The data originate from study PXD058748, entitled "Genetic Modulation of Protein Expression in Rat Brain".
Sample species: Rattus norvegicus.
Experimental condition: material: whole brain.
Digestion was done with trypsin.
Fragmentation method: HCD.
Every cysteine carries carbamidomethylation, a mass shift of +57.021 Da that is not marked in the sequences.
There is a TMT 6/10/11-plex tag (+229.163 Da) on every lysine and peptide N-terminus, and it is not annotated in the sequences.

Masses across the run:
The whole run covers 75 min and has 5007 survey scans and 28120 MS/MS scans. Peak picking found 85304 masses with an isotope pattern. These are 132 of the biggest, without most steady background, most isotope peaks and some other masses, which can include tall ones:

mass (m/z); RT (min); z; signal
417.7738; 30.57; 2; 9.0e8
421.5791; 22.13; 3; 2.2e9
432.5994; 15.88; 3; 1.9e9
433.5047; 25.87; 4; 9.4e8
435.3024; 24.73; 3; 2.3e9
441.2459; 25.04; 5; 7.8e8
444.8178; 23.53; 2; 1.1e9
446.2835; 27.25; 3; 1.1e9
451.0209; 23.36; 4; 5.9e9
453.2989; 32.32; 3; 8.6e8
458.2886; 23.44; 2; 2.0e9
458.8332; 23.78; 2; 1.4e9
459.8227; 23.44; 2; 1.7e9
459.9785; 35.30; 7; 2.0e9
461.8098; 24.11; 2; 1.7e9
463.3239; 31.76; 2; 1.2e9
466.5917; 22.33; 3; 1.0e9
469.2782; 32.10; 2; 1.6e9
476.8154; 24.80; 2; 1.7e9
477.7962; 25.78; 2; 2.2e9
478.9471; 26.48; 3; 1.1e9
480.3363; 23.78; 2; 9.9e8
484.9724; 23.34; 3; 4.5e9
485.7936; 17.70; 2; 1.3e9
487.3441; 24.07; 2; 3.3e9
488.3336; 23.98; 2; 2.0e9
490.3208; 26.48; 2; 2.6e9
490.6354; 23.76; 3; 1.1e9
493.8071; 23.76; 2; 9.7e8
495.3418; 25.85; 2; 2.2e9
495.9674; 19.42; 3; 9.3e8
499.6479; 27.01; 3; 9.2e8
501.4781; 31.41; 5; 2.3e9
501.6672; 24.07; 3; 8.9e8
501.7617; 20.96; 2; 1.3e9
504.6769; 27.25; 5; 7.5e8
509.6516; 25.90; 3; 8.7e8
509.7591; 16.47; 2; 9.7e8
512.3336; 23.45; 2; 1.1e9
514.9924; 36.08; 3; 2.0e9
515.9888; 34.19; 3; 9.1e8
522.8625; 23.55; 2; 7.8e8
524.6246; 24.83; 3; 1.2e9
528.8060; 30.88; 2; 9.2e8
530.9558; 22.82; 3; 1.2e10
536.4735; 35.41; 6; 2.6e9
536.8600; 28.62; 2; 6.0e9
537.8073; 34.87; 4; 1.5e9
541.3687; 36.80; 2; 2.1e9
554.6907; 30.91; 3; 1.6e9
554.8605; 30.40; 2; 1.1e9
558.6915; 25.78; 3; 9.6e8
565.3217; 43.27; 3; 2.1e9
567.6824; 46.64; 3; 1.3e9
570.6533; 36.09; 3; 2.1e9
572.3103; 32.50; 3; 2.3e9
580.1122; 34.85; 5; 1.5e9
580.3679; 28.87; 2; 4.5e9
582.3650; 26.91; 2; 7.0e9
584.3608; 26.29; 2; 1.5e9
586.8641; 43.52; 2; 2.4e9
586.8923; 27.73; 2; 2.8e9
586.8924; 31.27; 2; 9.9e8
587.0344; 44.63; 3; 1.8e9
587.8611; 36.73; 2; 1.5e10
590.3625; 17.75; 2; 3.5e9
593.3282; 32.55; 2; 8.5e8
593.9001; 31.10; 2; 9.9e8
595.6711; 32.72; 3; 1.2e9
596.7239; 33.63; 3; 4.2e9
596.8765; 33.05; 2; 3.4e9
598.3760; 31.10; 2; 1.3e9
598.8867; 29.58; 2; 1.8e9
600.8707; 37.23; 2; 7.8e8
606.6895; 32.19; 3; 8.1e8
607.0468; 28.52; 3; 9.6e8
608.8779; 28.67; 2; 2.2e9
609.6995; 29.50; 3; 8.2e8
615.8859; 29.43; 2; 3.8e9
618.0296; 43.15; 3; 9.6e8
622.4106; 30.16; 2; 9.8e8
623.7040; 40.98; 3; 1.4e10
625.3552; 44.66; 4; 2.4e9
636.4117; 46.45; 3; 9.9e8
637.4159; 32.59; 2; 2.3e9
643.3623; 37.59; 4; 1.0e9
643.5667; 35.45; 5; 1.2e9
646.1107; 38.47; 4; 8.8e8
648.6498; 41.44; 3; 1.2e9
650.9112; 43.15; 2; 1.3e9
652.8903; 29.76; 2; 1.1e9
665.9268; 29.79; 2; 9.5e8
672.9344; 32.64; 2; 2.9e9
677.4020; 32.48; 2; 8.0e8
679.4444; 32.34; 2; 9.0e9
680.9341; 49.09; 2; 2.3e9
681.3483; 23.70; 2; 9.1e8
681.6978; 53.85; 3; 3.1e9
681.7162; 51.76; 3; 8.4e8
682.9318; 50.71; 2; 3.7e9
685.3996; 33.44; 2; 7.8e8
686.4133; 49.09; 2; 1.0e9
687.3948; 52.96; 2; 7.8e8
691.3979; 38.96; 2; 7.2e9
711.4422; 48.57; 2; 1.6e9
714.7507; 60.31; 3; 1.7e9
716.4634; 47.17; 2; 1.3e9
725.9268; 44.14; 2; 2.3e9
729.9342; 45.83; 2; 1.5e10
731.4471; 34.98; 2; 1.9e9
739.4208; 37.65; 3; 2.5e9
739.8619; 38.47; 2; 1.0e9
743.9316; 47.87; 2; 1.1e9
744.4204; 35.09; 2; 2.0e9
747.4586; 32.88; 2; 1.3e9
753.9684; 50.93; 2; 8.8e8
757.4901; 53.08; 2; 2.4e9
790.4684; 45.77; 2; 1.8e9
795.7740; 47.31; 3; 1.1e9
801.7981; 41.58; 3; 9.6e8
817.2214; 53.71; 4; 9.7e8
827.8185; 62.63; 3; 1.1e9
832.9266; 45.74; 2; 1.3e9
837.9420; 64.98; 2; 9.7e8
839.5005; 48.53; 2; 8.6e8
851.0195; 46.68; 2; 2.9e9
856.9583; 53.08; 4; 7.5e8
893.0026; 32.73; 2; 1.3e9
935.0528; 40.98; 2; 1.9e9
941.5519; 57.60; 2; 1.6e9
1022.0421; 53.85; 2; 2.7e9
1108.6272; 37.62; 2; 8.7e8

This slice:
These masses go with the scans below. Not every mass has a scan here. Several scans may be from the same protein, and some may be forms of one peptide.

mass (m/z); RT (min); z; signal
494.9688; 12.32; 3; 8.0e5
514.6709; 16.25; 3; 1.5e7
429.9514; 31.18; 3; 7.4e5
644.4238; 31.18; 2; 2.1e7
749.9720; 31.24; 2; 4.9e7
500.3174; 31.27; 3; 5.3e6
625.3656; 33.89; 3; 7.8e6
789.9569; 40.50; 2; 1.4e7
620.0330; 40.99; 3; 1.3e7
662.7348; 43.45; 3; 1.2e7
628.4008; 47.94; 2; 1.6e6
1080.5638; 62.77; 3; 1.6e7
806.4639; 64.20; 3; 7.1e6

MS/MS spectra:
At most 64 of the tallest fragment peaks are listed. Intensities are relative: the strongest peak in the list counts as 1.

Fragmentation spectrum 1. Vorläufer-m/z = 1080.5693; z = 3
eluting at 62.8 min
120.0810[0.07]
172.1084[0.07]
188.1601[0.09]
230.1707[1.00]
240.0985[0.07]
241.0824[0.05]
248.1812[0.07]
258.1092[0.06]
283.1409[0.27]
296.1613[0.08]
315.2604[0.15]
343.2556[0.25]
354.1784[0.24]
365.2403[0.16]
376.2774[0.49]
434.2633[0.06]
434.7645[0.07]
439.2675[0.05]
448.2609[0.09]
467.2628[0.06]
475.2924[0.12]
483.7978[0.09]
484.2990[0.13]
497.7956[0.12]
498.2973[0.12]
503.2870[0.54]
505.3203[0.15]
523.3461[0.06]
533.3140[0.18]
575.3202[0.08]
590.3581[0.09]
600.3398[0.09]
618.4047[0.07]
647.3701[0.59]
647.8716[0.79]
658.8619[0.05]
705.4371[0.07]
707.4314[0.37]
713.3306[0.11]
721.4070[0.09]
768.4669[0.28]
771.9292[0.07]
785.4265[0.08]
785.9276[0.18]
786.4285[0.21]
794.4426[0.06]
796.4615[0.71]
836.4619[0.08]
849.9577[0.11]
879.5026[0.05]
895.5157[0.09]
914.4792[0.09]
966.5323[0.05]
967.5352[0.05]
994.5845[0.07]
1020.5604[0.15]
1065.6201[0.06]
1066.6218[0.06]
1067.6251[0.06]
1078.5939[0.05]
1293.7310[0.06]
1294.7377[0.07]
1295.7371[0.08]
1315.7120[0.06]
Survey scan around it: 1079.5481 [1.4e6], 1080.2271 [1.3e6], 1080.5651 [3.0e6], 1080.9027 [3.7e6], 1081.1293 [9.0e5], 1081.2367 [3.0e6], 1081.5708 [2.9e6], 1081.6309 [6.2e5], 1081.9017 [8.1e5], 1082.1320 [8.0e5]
Annotated peaks:
m/z 120.08: F immonium
m/z 230.17: whole tag
m/z 283.14: internal PGQ
m/z 296.16: internal PPT
m/z 315.26: a1
m/z 343.26: b1
m/z 354.18: internal PGQA
m/z 376.28: y1
m/z 467.26: internal PGQAL
m/z 475.29: a2
m/z 503.29: b2
m/z 523.35: y2
m/z 600.34: b3
m/z 707.43: y4
m/z 768.47: a5
m/z 796.46: b5
m/z 1020.56: y7
m/z 1078.59: b8
m/z 1315.71: y10
Best hit: LCPPVPGQALMDMVVSPPTPSEPSFK - 90%
Source protein: Alanine aminotransferase 1 (Gpt, P25409)

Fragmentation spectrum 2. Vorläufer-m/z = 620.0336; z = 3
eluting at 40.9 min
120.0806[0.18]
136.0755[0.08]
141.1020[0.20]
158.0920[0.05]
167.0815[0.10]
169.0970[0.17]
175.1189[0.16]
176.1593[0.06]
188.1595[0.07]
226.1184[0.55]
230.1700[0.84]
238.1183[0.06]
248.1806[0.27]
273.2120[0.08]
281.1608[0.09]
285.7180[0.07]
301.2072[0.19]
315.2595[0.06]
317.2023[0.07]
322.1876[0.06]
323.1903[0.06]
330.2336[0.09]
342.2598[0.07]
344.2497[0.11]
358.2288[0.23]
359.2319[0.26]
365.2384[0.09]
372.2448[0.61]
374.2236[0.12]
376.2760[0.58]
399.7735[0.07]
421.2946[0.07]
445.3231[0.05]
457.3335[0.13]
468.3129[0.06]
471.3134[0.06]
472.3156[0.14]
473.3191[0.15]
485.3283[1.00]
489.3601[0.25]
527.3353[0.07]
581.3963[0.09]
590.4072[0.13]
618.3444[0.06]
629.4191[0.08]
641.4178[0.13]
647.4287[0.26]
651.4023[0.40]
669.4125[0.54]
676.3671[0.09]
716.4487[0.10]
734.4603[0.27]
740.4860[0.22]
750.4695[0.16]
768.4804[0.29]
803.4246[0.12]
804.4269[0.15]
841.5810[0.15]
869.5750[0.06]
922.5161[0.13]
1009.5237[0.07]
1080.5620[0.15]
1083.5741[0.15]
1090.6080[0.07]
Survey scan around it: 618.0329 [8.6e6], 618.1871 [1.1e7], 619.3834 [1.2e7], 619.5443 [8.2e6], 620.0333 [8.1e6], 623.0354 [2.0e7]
Annotated peaks:
m/z 141.10: internal PA-CO
m/z 169.10: internal PA
m/z 226.12: internal PAG
m/z 230.17: whole tag
m/z 273.21: a1
m/z 301.21: b1
m/z 344.25: a2
m/z 372.24: b2
m/z 376.28: y1
m/z 457.33: a3
m/z 485.33: b3
m/z 489.36: y2
m/z 590.41: y3
m/z 629.42: y4-H2O
m/z 641.42: a5
m/z 647.43: y4
m/z 651.40: b5-H2O
m/z 669.41: b5
m/z 716.45: y5-H2O
m/z 734.46: y5
m/z 740.49: a6
m/z 750.47: b6-H2O
m/z 768.48: b6
m/z 922.52: y7
m/z 1090.61: y9
Best hit: AALPSVPAGMSGTLK - 99%
Source protein: BTB/POZ domain-containing protein 8 (Btbd8, D4A0X3)

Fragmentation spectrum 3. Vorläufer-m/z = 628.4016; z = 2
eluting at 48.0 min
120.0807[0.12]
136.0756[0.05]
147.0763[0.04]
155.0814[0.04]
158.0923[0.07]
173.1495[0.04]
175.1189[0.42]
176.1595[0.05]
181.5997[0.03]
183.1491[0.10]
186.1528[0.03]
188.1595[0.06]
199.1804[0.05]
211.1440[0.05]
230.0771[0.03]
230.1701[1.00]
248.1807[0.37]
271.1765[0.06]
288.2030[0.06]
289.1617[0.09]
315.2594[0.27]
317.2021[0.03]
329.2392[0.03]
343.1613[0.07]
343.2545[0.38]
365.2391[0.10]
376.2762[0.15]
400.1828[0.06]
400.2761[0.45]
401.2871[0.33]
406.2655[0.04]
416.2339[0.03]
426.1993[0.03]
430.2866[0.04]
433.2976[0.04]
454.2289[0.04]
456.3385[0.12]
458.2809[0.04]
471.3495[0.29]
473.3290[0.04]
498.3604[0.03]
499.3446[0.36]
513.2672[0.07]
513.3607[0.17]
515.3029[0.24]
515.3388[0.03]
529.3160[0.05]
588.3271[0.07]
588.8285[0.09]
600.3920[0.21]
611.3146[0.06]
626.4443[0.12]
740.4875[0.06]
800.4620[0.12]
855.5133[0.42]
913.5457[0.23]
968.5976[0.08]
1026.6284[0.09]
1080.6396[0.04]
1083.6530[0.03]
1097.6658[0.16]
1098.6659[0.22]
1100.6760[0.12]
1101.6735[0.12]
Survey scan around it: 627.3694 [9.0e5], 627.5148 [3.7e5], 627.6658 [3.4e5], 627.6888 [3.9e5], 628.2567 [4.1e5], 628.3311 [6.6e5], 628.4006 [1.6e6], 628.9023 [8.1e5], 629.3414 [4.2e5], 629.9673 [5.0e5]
Annotated peaks:
m/z 158.09: y1-NH3
m/z 175.12: y1
m/z 230.17: whole tag
m/z 271.18: y2-NH3
m/z 288.20: y2
m/z 315.26: a1
m/z 343.16: internal DIN
m/z 343.25: b1
m/z 400.28: b2
m/z 513.36: b3
m/z 626.44: b4
m/z 913.55: y8
m/z 968.60: b7
Best hit: IGILDINLR - 65%; else IGILDNILR - 25%
These differ by one swap of neighbours.
Source protein: Coiled-coil domain containing 146 (Ccdc146, A0A8I6GH17), if the peptide is right

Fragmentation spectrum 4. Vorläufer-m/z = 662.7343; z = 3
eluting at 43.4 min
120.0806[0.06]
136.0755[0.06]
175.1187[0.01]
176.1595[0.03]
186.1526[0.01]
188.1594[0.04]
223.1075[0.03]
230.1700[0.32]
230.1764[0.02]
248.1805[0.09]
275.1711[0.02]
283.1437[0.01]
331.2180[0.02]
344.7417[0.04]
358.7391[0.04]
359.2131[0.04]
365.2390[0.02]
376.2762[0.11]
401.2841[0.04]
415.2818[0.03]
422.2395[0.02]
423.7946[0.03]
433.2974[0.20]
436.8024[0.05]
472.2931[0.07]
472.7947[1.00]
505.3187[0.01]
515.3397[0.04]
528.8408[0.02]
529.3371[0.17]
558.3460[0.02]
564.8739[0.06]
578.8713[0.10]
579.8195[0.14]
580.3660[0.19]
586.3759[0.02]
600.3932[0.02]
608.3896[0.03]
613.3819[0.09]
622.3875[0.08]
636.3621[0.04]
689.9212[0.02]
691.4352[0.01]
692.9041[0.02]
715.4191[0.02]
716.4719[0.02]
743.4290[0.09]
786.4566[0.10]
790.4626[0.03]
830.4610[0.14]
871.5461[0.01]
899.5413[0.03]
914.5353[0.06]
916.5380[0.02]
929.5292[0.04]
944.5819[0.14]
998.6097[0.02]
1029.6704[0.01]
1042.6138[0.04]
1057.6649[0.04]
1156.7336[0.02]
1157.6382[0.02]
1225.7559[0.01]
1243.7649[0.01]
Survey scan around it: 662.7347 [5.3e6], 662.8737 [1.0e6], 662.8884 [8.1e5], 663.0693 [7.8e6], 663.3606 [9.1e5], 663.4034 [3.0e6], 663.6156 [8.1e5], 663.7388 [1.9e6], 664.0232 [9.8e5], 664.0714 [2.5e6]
Annotated peaks:
m/z 120.08: F immonium
m/z 136.08: Y immonium
m/z 230.17: whole tag
m/z 331.22: a1
m/z 358.74: b2^2
m/z 359.21: b1
m/z 376.28: y1
m/z 415.28: b3^2
m/z 433.30: y2
m/z 472.79: b4^2
m/z 529.34: b5^2
m/z 578.87: b6^2
m/z 580.37: y3
m/z 586.38: internal KLD
m/z 613.38: b7-H2O^2
m/z 622.39: b7^2
m/z 716.47: b2
m/z 743.43: y4
m/z 830.46: y5
m/z 929.53: y6
m/z 944.58: b4
m/z 1029.67: a5
m/z 1042.61: y7
m/z 1057.66: b5
m/z 1156.73: b6
m/z 1157.64: y8
m/z 1225.76: b7-H2O
m/z 1243.76: b7
Best hit: EKLDLVSYFGK - 99%
Source protein: 2',3'-cyclic-nucleotide 3'-phosphodiesterase (Cnp, P13233)

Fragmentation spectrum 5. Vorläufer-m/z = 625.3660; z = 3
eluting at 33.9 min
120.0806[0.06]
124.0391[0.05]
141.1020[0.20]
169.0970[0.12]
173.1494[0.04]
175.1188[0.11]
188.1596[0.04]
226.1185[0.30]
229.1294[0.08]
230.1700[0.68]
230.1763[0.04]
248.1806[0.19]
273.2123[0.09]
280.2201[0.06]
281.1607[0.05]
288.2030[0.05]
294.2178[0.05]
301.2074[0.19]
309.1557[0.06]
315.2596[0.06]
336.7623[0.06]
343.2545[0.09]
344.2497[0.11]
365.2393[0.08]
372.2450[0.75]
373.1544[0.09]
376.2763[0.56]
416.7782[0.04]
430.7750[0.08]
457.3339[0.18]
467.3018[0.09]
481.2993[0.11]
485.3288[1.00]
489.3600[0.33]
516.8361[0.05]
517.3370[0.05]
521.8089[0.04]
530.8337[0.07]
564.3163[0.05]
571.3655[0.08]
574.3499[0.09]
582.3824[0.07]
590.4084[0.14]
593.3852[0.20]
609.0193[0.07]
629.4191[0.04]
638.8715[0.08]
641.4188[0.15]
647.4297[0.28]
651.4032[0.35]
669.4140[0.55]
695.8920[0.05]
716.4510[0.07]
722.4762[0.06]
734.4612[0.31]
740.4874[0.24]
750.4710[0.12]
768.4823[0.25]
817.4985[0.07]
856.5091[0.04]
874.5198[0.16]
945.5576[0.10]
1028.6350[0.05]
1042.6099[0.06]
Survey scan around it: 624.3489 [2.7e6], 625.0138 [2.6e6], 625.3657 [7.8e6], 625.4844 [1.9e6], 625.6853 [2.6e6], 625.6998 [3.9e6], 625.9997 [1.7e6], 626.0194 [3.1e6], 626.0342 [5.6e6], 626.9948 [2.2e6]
Against scan 2, the neutral mass is about 16.00 Da heavier. Shared peaks include scan 2's b3, b5, b6, y1, y2, y3, y4 and y5.
Annotated peaks:
m/z 141.10: internal PA-CO
m/z 169.10: internal PA
m/z 226.12: internal PAG
m/z 230.17: whole tag
m/z 273.21: a1
m/z 301.21: b1
m/z 344.25: a2
m/z 372.25: b2
m/z 373.15: internal PAGM[Oxidation]
m/z 376.28: y1
m/z 457.33: a3
m/z 485.33: b3
m/z 489.36: y2
m/z 582.38: b4
m/z 590.41: y3
m/z 629.42: y4-H2O
m/z 641.42: a5
m/z 647.43: y4
m/z 651.40: b5-H2O
m/z 669.41: b5
m/z 716.45: y5-H2O
m/z 734.46: y5
m/z 740.49: a6
m/z 750.47: b6-H2O
m/z 768.48: b6
m/z 817.50: y6-CH4SO
m/z 874.52: y7-CH4SO
m/z 945.56: y8-CH4SO
m/z 1042.61: y9-CH4SO
Best hit: AALPSVPAGM[Oxidation]SGTLK - 99%
Source protein: BTB/POZ domain-containing protein 8 (Btbd8, D4A0X3)

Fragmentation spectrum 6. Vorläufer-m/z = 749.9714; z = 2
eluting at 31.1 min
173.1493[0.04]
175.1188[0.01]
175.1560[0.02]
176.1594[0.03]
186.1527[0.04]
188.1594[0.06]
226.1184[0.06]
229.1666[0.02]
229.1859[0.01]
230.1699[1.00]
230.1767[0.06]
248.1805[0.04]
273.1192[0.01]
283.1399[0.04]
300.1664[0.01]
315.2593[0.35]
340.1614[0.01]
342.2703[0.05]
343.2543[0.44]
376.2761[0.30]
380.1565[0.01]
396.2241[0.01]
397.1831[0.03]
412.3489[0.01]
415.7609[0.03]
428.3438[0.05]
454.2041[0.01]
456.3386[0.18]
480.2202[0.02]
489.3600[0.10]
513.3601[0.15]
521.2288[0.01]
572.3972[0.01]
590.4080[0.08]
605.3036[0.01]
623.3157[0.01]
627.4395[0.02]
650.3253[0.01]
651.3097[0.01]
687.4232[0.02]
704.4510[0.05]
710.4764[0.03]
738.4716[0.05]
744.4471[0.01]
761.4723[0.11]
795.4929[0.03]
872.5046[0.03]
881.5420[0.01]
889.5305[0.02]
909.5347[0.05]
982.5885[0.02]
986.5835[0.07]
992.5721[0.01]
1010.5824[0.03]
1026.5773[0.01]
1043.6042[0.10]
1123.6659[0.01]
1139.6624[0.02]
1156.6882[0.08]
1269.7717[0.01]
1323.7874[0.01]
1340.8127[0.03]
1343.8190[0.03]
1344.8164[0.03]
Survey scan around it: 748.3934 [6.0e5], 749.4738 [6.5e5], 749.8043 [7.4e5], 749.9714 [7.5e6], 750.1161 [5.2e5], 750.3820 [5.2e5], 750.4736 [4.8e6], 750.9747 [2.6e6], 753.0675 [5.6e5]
Annotated peaks:
m/z 226.12: internal PQ
m/z 230.17: whole tag
m/z 273.12: internal GNT
m/z 283.14: internal GPQ
m/z 315.26: a1
m/z 340.16: internal GPQG
m/z 343.25: b1
m/z 376.28: y1
m/z 396.22: internal LGPQ
m/z 397.18: internal PQGN
m/z 428.34: a2
m/z 456.34: b2
m/z 489.36: y2
m/z 513.36: b3
m/z 572.40: y3-H2O
m/z 590.41: y3
m/z 687.42: y4-NH3
m/z 704.45: y4
m/z 710.48: a5
m/z 738.47: b5
m/z 744.45: y5-NH3
m/z 761.47: y5
m/z 795.49: b6
m/z 872.50: y6-NH3
m/z 881.54: a7
m/z 889.53: y6
m/z 909.53: b7
m/z 982.59: a8
m/z 986.58: y7
m/z 992.57: b8-H2O
m/z 1010.58: b8
m/z 1026.58: y8-NH3
m/z 1043.60: y8
m/z 1123.67: b9
m/z 1139.66: y9-NH3
m/z 1156.69: y9
Best hit: ILGPQGNTIK - 99%
Source protein: KH domain-containing, RNA-binding, signal transduction-associated protein 1 (Khdrbs1, Q91V33)

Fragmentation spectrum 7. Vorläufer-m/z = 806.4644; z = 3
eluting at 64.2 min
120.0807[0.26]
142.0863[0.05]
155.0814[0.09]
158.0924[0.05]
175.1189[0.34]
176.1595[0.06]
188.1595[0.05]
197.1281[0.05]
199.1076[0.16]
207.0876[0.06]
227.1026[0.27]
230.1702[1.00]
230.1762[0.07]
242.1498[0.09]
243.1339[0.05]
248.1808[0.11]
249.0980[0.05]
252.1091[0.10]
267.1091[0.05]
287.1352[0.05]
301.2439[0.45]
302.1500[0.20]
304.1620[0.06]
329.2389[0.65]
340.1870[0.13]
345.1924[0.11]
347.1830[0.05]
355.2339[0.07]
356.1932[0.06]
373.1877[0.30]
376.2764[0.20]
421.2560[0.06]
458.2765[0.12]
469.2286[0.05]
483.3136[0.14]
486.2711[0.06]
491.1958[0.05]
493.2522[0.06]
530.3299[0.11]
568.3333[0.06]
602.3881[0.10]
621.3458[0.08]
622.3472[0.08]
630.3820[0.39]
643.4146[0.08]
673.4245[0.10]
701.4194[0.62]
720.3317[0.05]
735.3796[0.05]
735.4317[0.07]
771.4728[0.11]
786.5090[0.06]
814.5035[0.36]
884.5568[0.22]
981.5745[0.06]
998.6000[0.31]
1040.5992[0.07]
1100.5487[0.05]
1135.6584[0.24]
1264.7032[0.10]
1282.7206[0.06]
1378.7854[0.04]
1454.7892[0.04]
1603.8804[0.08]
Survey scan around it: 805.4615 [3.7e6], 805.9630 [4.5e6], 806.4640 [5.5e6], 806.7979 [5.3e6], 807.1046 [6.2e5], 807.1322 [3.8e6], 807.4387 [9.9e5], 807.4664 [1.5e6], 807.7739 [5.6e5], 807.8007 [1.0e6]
Annotated peaks:
m/z 120.08: F immonium
m/z 155.08: internal PG
m/z 158.09: y1-NH3
m/z 175.12: y1
m/z 199.11: internal PE-CO
m/z 227.10: internal PE
m/z 230.17: whole tag
m/z 242.15: internal LQ
m/z 243.13: internal EL
m/z 249.10: internal EH-H2O
m/z 252.11: internal HN
m/z 267.11: internal EH
m/z 287.14: y2-NH3
m/z 301.24: a1
m/z 302.15: internal PGF
m/z 304.16: y2
m/z 329.24: b1
m/z 340.19: internal LPE
m/z 355.23: internal LQL
m/z 356.19: internal NLQ
m/z 373.19: internal PGFA
m/z 469.23: internal PELE
m/z 483.31: b3
m/z 486.27: internal PGFAL
m/z 493.25: internal HNLQ
m/z 530.33: y4
m/z 568.33: y9^2
m/z 602.39: a4
m/z 630.38: b4
m/z 643.41: y5
m/z 673.42: a5
m/z 701.42: b5
m/z 720.33: internal PELEHN
m/z 771.47: y6
m/z 786.51: a6
m/z 814.50: b6
m/z 884.56: y7
m/z 981.57: y8-NH3
m/z 998.60: y8
m/z 1040.60: b8
m/z 1135.66: y9
m/z 1264.70: y10
m/z 1282.72: b10
m/z 1603.88: y13
Best hit: VPGFALPELEHNLQLLIER - 99%
Source protein: Tuftelin-interacting protein 11 (Tfip11, Q5U2Y6)

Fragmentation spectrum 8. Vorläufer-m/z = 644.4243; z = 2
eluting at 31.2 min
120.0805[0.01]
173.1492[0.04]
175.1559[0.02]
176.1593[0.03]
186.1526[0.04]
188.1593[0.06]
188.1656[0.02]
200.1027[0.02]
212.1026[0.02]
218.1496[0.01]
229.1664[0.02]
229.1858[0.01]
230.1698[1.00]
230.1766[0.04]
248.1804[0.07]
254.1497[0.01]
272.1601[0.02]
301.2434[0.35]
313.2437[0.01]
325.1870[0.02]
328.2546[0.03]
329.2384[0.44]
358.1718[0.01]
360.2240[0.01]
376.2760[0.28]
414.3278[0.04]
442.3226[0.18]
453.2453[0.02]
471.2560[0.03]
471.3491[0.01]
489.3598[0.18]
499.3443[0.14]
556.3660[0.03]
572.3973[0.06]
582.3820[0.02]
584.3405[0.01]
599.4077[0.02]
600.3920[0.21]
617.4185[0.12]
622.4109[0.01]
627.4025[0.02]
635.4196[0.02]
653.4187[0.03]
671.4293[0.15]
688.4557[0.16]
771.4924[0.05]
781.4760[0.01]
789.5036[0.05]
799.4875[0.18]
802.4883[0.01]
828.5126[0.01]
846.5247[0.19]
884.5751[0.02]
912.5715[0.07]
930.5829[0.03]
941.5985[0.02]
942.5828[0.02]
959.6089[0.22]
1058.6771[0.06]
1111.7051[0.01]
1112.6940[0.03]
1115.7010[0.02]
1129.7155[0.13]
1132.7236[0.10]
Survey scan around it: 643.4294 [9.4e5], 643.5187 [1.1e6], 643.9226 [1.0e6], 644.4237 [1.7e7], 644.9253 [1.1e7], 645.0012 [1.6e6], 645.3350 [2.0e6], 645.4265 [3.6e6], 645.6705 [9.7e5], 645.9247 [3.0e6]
Annotated peaks:
m/z 200.10: internal AQ
m/z 230.17: whole tag
m/z 254.15: internal LGT-H2O
m/z 272.16: internal LGT
m/z 301.24: a1
m/z 329.24: b1
m/z 358.17: internal GTAQ
m/z 376.28: y1
m/z 414.33: a2
m/z 442.32: b2
m/z 471.35: a3
m/z 489.36: y2
m/z 499.34: b3
m/z 572.40: a4
m/z 582.38: b4-H2O
m/z 599.41: y3-H2O
m/z 600.39: b4
m/z 617.42: y3
m/z 635.42: parent-H2O^2
m/z 653.42: b5-H2O
m/z 671.43: b5
m/z 688.46: y4
m/z 771.49: y5-H2O
m/z 781.48: b6-H2O
m/z 789.50: y5
m/z 799.49: b6
m/z 828.51: y6-H2O
m/z 846.52: y6
m/z 884.58: a7
m/z 912.57: b7
m/z 941.60: y7-H2O
m/z 942.58: y7-NH3
m/z 959.61: y7
Best hit: VLGTAQLK - 99%
Source protein: Coiled-coil and C2 domain-containing protein 1A (Cc2d1a, Q66HA5)

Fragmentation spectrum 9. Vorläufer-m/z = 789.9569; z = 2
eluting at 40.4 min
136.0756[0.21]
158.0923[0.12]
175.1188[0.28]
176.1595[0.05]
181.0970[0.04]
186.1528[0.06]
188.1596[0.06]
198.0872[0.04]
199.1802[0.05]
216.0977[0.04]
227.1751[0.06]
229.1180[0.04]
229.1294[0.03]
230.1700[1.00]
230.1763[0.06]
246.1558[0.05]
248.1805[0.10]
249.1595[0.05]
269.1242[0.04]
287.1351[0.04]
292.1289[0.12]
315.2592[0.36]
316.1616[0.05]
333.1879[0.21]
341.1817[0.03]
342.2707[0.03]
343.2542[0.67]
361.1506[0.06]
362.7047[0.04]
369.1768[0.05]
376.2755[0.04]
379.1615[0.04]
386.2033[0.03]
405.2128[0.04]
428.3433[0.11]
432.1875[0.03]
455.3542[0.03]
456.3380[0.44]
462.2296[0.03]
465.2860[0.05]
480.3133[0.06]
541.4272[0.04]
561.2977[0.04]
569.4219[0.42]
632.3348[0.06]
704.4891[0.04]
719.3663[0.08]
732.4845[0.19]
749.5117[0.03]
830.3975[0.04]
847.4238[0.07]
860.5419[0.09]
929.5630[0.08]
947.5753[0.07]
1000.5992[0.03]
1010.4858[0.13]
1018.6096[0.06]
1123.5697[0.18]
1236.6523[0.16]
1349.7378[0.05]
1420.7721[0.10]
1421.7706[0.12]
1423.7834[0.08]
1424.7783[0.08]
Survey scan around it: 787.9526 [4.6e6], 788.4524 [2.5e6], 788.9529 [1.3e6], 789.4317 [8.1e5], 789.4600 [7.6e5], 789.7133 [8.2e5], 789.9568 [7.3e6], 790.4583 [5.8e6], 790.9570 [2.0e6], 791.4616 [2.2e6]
Annotated peaks:
m/z 136.08: Y immonium
m/z 158.09: y1-NH3
m/z 175.12: y1
m/z 198.09: internal QS-H2O
m/z 199.18: internal IL-CO
m/z 216.10: internal QS
m/z 227.18: internal IL
m/z 229.12: internal VE
m/z 229.13: y2-NH3
m/z 230.17: whole tag
m/z 246.16: y2
m/z 269.12: internal QSA-H2O
m/z 287.14: internal QSA
m/z 292.13: internal YQ
m/z 315.26: a1
m/z 316.16: y3-NH3
m/z 333.19: y3
m/z 343.25: b1
m/z 361.15: internal YQS-H2O
m/z 379.16: internal YQS
m/z 386.20: internal QSAV
m/z 405.21: internal LYQ
m/z 428.34: a2
m/z 456.34: b2
m/z 462.23: y4
m/z 541.43: a3
m/z 561.30: y5
m/z 569.42: b3
m/z 632.33: y6
m/z 704.49: a4
m/z 719.37: y7
m/z 732.48: b4
m/z 830.40: y8-NH3
m/z 847.42: y8
m/z 860.54: b5
m/z 929.56: b6-H2O
m/z 947.58: b6
m/z 1000.60: b7-H2O
m/z 1010.49: y9
m/z 1018.61: b7
m/z 1123.57: y10
m/z 1236.65: y11
Best hit: LILYQSAVESAR - 99%
Source protein: Coiled-coil and C2 domain-containing protein 1A (Cc2d1a, Q66HA5)

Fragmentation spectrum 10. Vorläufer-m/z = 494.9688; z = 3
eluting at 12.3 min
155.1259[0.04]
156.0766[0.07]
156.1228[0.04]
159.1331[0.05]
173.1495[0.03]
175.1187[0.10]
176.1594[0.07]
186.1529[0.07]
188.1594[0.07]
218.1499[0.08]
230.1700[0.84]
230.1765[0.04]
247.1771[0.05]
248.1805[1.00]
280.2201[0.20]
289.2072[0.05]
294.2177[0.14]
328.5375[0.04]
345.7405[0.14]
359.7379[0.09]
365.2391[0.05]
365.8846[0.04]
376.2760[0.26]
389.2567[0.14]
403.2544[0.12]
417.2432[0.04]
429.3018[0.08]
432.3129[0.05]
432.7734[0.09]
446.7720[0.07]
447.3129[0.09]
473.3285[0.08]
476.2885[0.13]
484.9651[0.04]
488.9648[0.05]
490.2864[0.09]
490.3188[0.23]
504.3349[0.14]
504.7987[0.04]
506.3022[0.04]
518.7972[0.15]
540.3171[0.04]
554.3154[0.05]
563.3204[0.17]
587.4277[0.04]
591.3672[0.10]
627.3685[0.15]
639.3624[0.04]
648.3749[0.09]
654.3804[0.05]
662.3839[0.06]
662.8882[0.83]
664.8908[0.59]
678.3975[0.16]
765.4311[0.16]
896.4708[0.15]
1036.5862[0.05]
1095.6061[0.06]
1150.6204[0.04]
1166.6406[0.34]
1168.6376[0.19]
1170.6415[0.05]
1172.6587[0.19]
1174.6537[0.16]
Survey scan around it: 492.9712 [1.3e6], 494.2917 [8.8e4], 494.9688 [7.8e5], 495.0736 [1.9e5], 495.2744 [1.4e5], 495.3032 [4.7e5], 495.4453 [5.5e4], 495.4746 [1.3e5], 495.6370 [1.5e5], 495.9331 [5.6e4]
Annotated peaks:
m/z 230.17: whole tag
m/z 294.22: b1^2
m/z 359.74: b2^2
m/z 376.28: y1
m/z 403.25: b3^2
m/z 429.30: y2-H2O
m/z 446.77: b4^2
m/z 447.31: y2
m/z 488.96: parent-H2O^3
m/z 490.29: b5^2
m/z 504.33: y3
m/z 518.80: b6^2
m/z 554.32: b7^2
m/z 587.43: b1
m/z 591.37: y4
m/z 678.40: y5
m/z 765.43: y6
m/z 896.47: y7
m/z 1036.59: b6
Best hit: KMSSSGAK - 99%
Source protein: 2',3'-cyclic-nucleotide 3'-phosphodiesterase (Cnp, P13233)

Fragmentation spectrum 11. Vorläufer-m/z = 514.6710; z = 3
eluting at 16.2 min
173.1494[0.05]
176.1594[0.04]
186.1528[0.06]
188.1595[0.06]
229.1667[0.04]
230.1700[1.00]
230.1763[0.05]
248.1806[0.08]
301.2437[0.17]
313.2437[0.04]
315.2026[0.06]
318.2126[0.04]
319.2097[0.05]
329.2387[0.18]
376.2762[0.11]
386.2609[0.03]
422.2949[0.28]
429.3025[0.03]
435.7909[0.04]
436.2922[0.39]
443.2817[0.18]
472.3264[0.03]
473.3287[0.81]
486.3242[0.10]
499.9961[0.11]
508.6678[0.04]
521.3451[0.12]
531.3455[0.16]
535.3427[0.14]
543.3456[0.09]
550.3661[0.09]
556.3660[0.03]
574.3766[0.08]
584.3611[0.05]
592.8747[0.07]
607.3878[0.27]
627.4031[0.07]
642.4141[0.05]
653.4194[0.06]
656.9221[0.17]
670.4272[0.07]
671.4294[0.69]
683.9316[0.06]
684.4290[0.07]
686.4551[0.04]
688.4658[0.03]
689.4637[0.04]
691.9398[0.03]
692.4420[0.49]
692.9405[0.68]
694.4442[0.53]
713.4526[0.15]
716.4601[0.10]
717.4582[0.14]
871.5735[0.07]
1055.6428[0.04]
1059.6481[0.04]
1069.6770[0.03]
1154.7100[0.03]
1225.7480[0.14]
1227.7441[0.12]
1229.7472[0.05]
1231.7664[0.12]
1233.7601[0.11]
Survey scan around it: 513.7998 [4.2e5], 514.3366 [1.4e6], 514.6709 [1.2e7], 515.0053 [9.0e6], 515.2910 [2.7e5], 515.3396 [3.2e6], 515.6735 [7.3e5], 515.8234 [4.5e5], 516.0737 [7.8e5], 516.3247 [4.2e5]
Annotated peaks:
m/z 230.17: whole tag
m/z 301.24: a1
m/z 329.24: b1
m/z 376.28: y1
m/z 436.29: b4^2
m/z 443.28: b2
m/z 473.33: y2
m/z 486.32: a3
m/z 508.67: parent-H2O^3
m/z 535.34: b6^2
m/z 543.35: internal NAK
m/z 550.37: y6^2
m/z 556.37: y3-H2O
m/z 574.38: y3
m/z 607.39: y7^2
m/z 627.40: internal AKPT
m/z 653.42: y4-H2O
m/z 671.43: y4
m/z 871.57: b4
m/z 1069.68: b6
Best hit: VNAKPTPK - 99%
Source protein: BTB/POZ domain-containing protein 8 (Btbd8, D4A0X3)

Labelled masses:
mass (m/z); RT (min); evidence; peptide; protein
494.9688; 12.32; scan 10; KMSSSGAK; Cnp
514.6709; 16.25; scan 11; VNAKPTPK; Btbd8
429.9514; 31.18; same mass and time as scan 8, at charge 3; VLGTAQLK; Cc2d1a
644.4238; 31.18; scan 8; VLGTAQLK; Cc2d1a
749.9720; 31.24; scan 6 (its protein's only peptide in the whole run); ILGPQGNTIK; Khdrbs1 (rests on one peptide)
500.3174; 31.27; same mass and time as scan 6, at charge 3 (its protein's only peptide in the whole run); ILGPQGNTIK; Khdrbs1 (rests on one peptide)
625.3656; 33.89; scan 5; AALPSVPAGM[Oxidation]SGTLK; Btbd8
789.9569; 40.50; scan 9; LILYQSAVESAR; Cc2d1a
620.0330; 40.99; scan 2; AALPSVPAGMSGTLK; Btbd8
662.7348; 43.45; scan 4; EKLDLVSYFGK; Cnp
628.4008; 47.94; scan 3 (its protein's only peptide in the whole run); IGILDINLR (uncertain); Ccdc146, if the peptide is right (rests on one peptide)
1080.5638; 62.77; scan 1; LCPPVPGQALMDMVVSPPTPSEPSFK; Gpt
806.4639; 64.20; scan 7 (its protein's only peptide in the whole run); VPGFALPELEHNLQLLIER; Tfip11 (rests on one peptide)

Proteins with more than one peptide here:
- Scans 2, 5 and 11: 2 peptides of BTB/POZ domain-containing protein 8 (Btbd8, D4A0X3). These scans cover residues 896-903 and 1103-1117 of its 1749 residues.
- Scans 4 and 10: 2 peptides of 2',3'-cyclic-nucleotide 3'-phosphodiesterase (Cnp, P13233). These scans cover residues 20-27 and 233-243 of its 420 residues.
- Scans 8 and 9: 2 peptides of Coiled-coil and C2 domain-containing protein 1A (Cc2d1a, Q66HA5). These scans cover residues 142-153 and 741-748 of its 941 residues.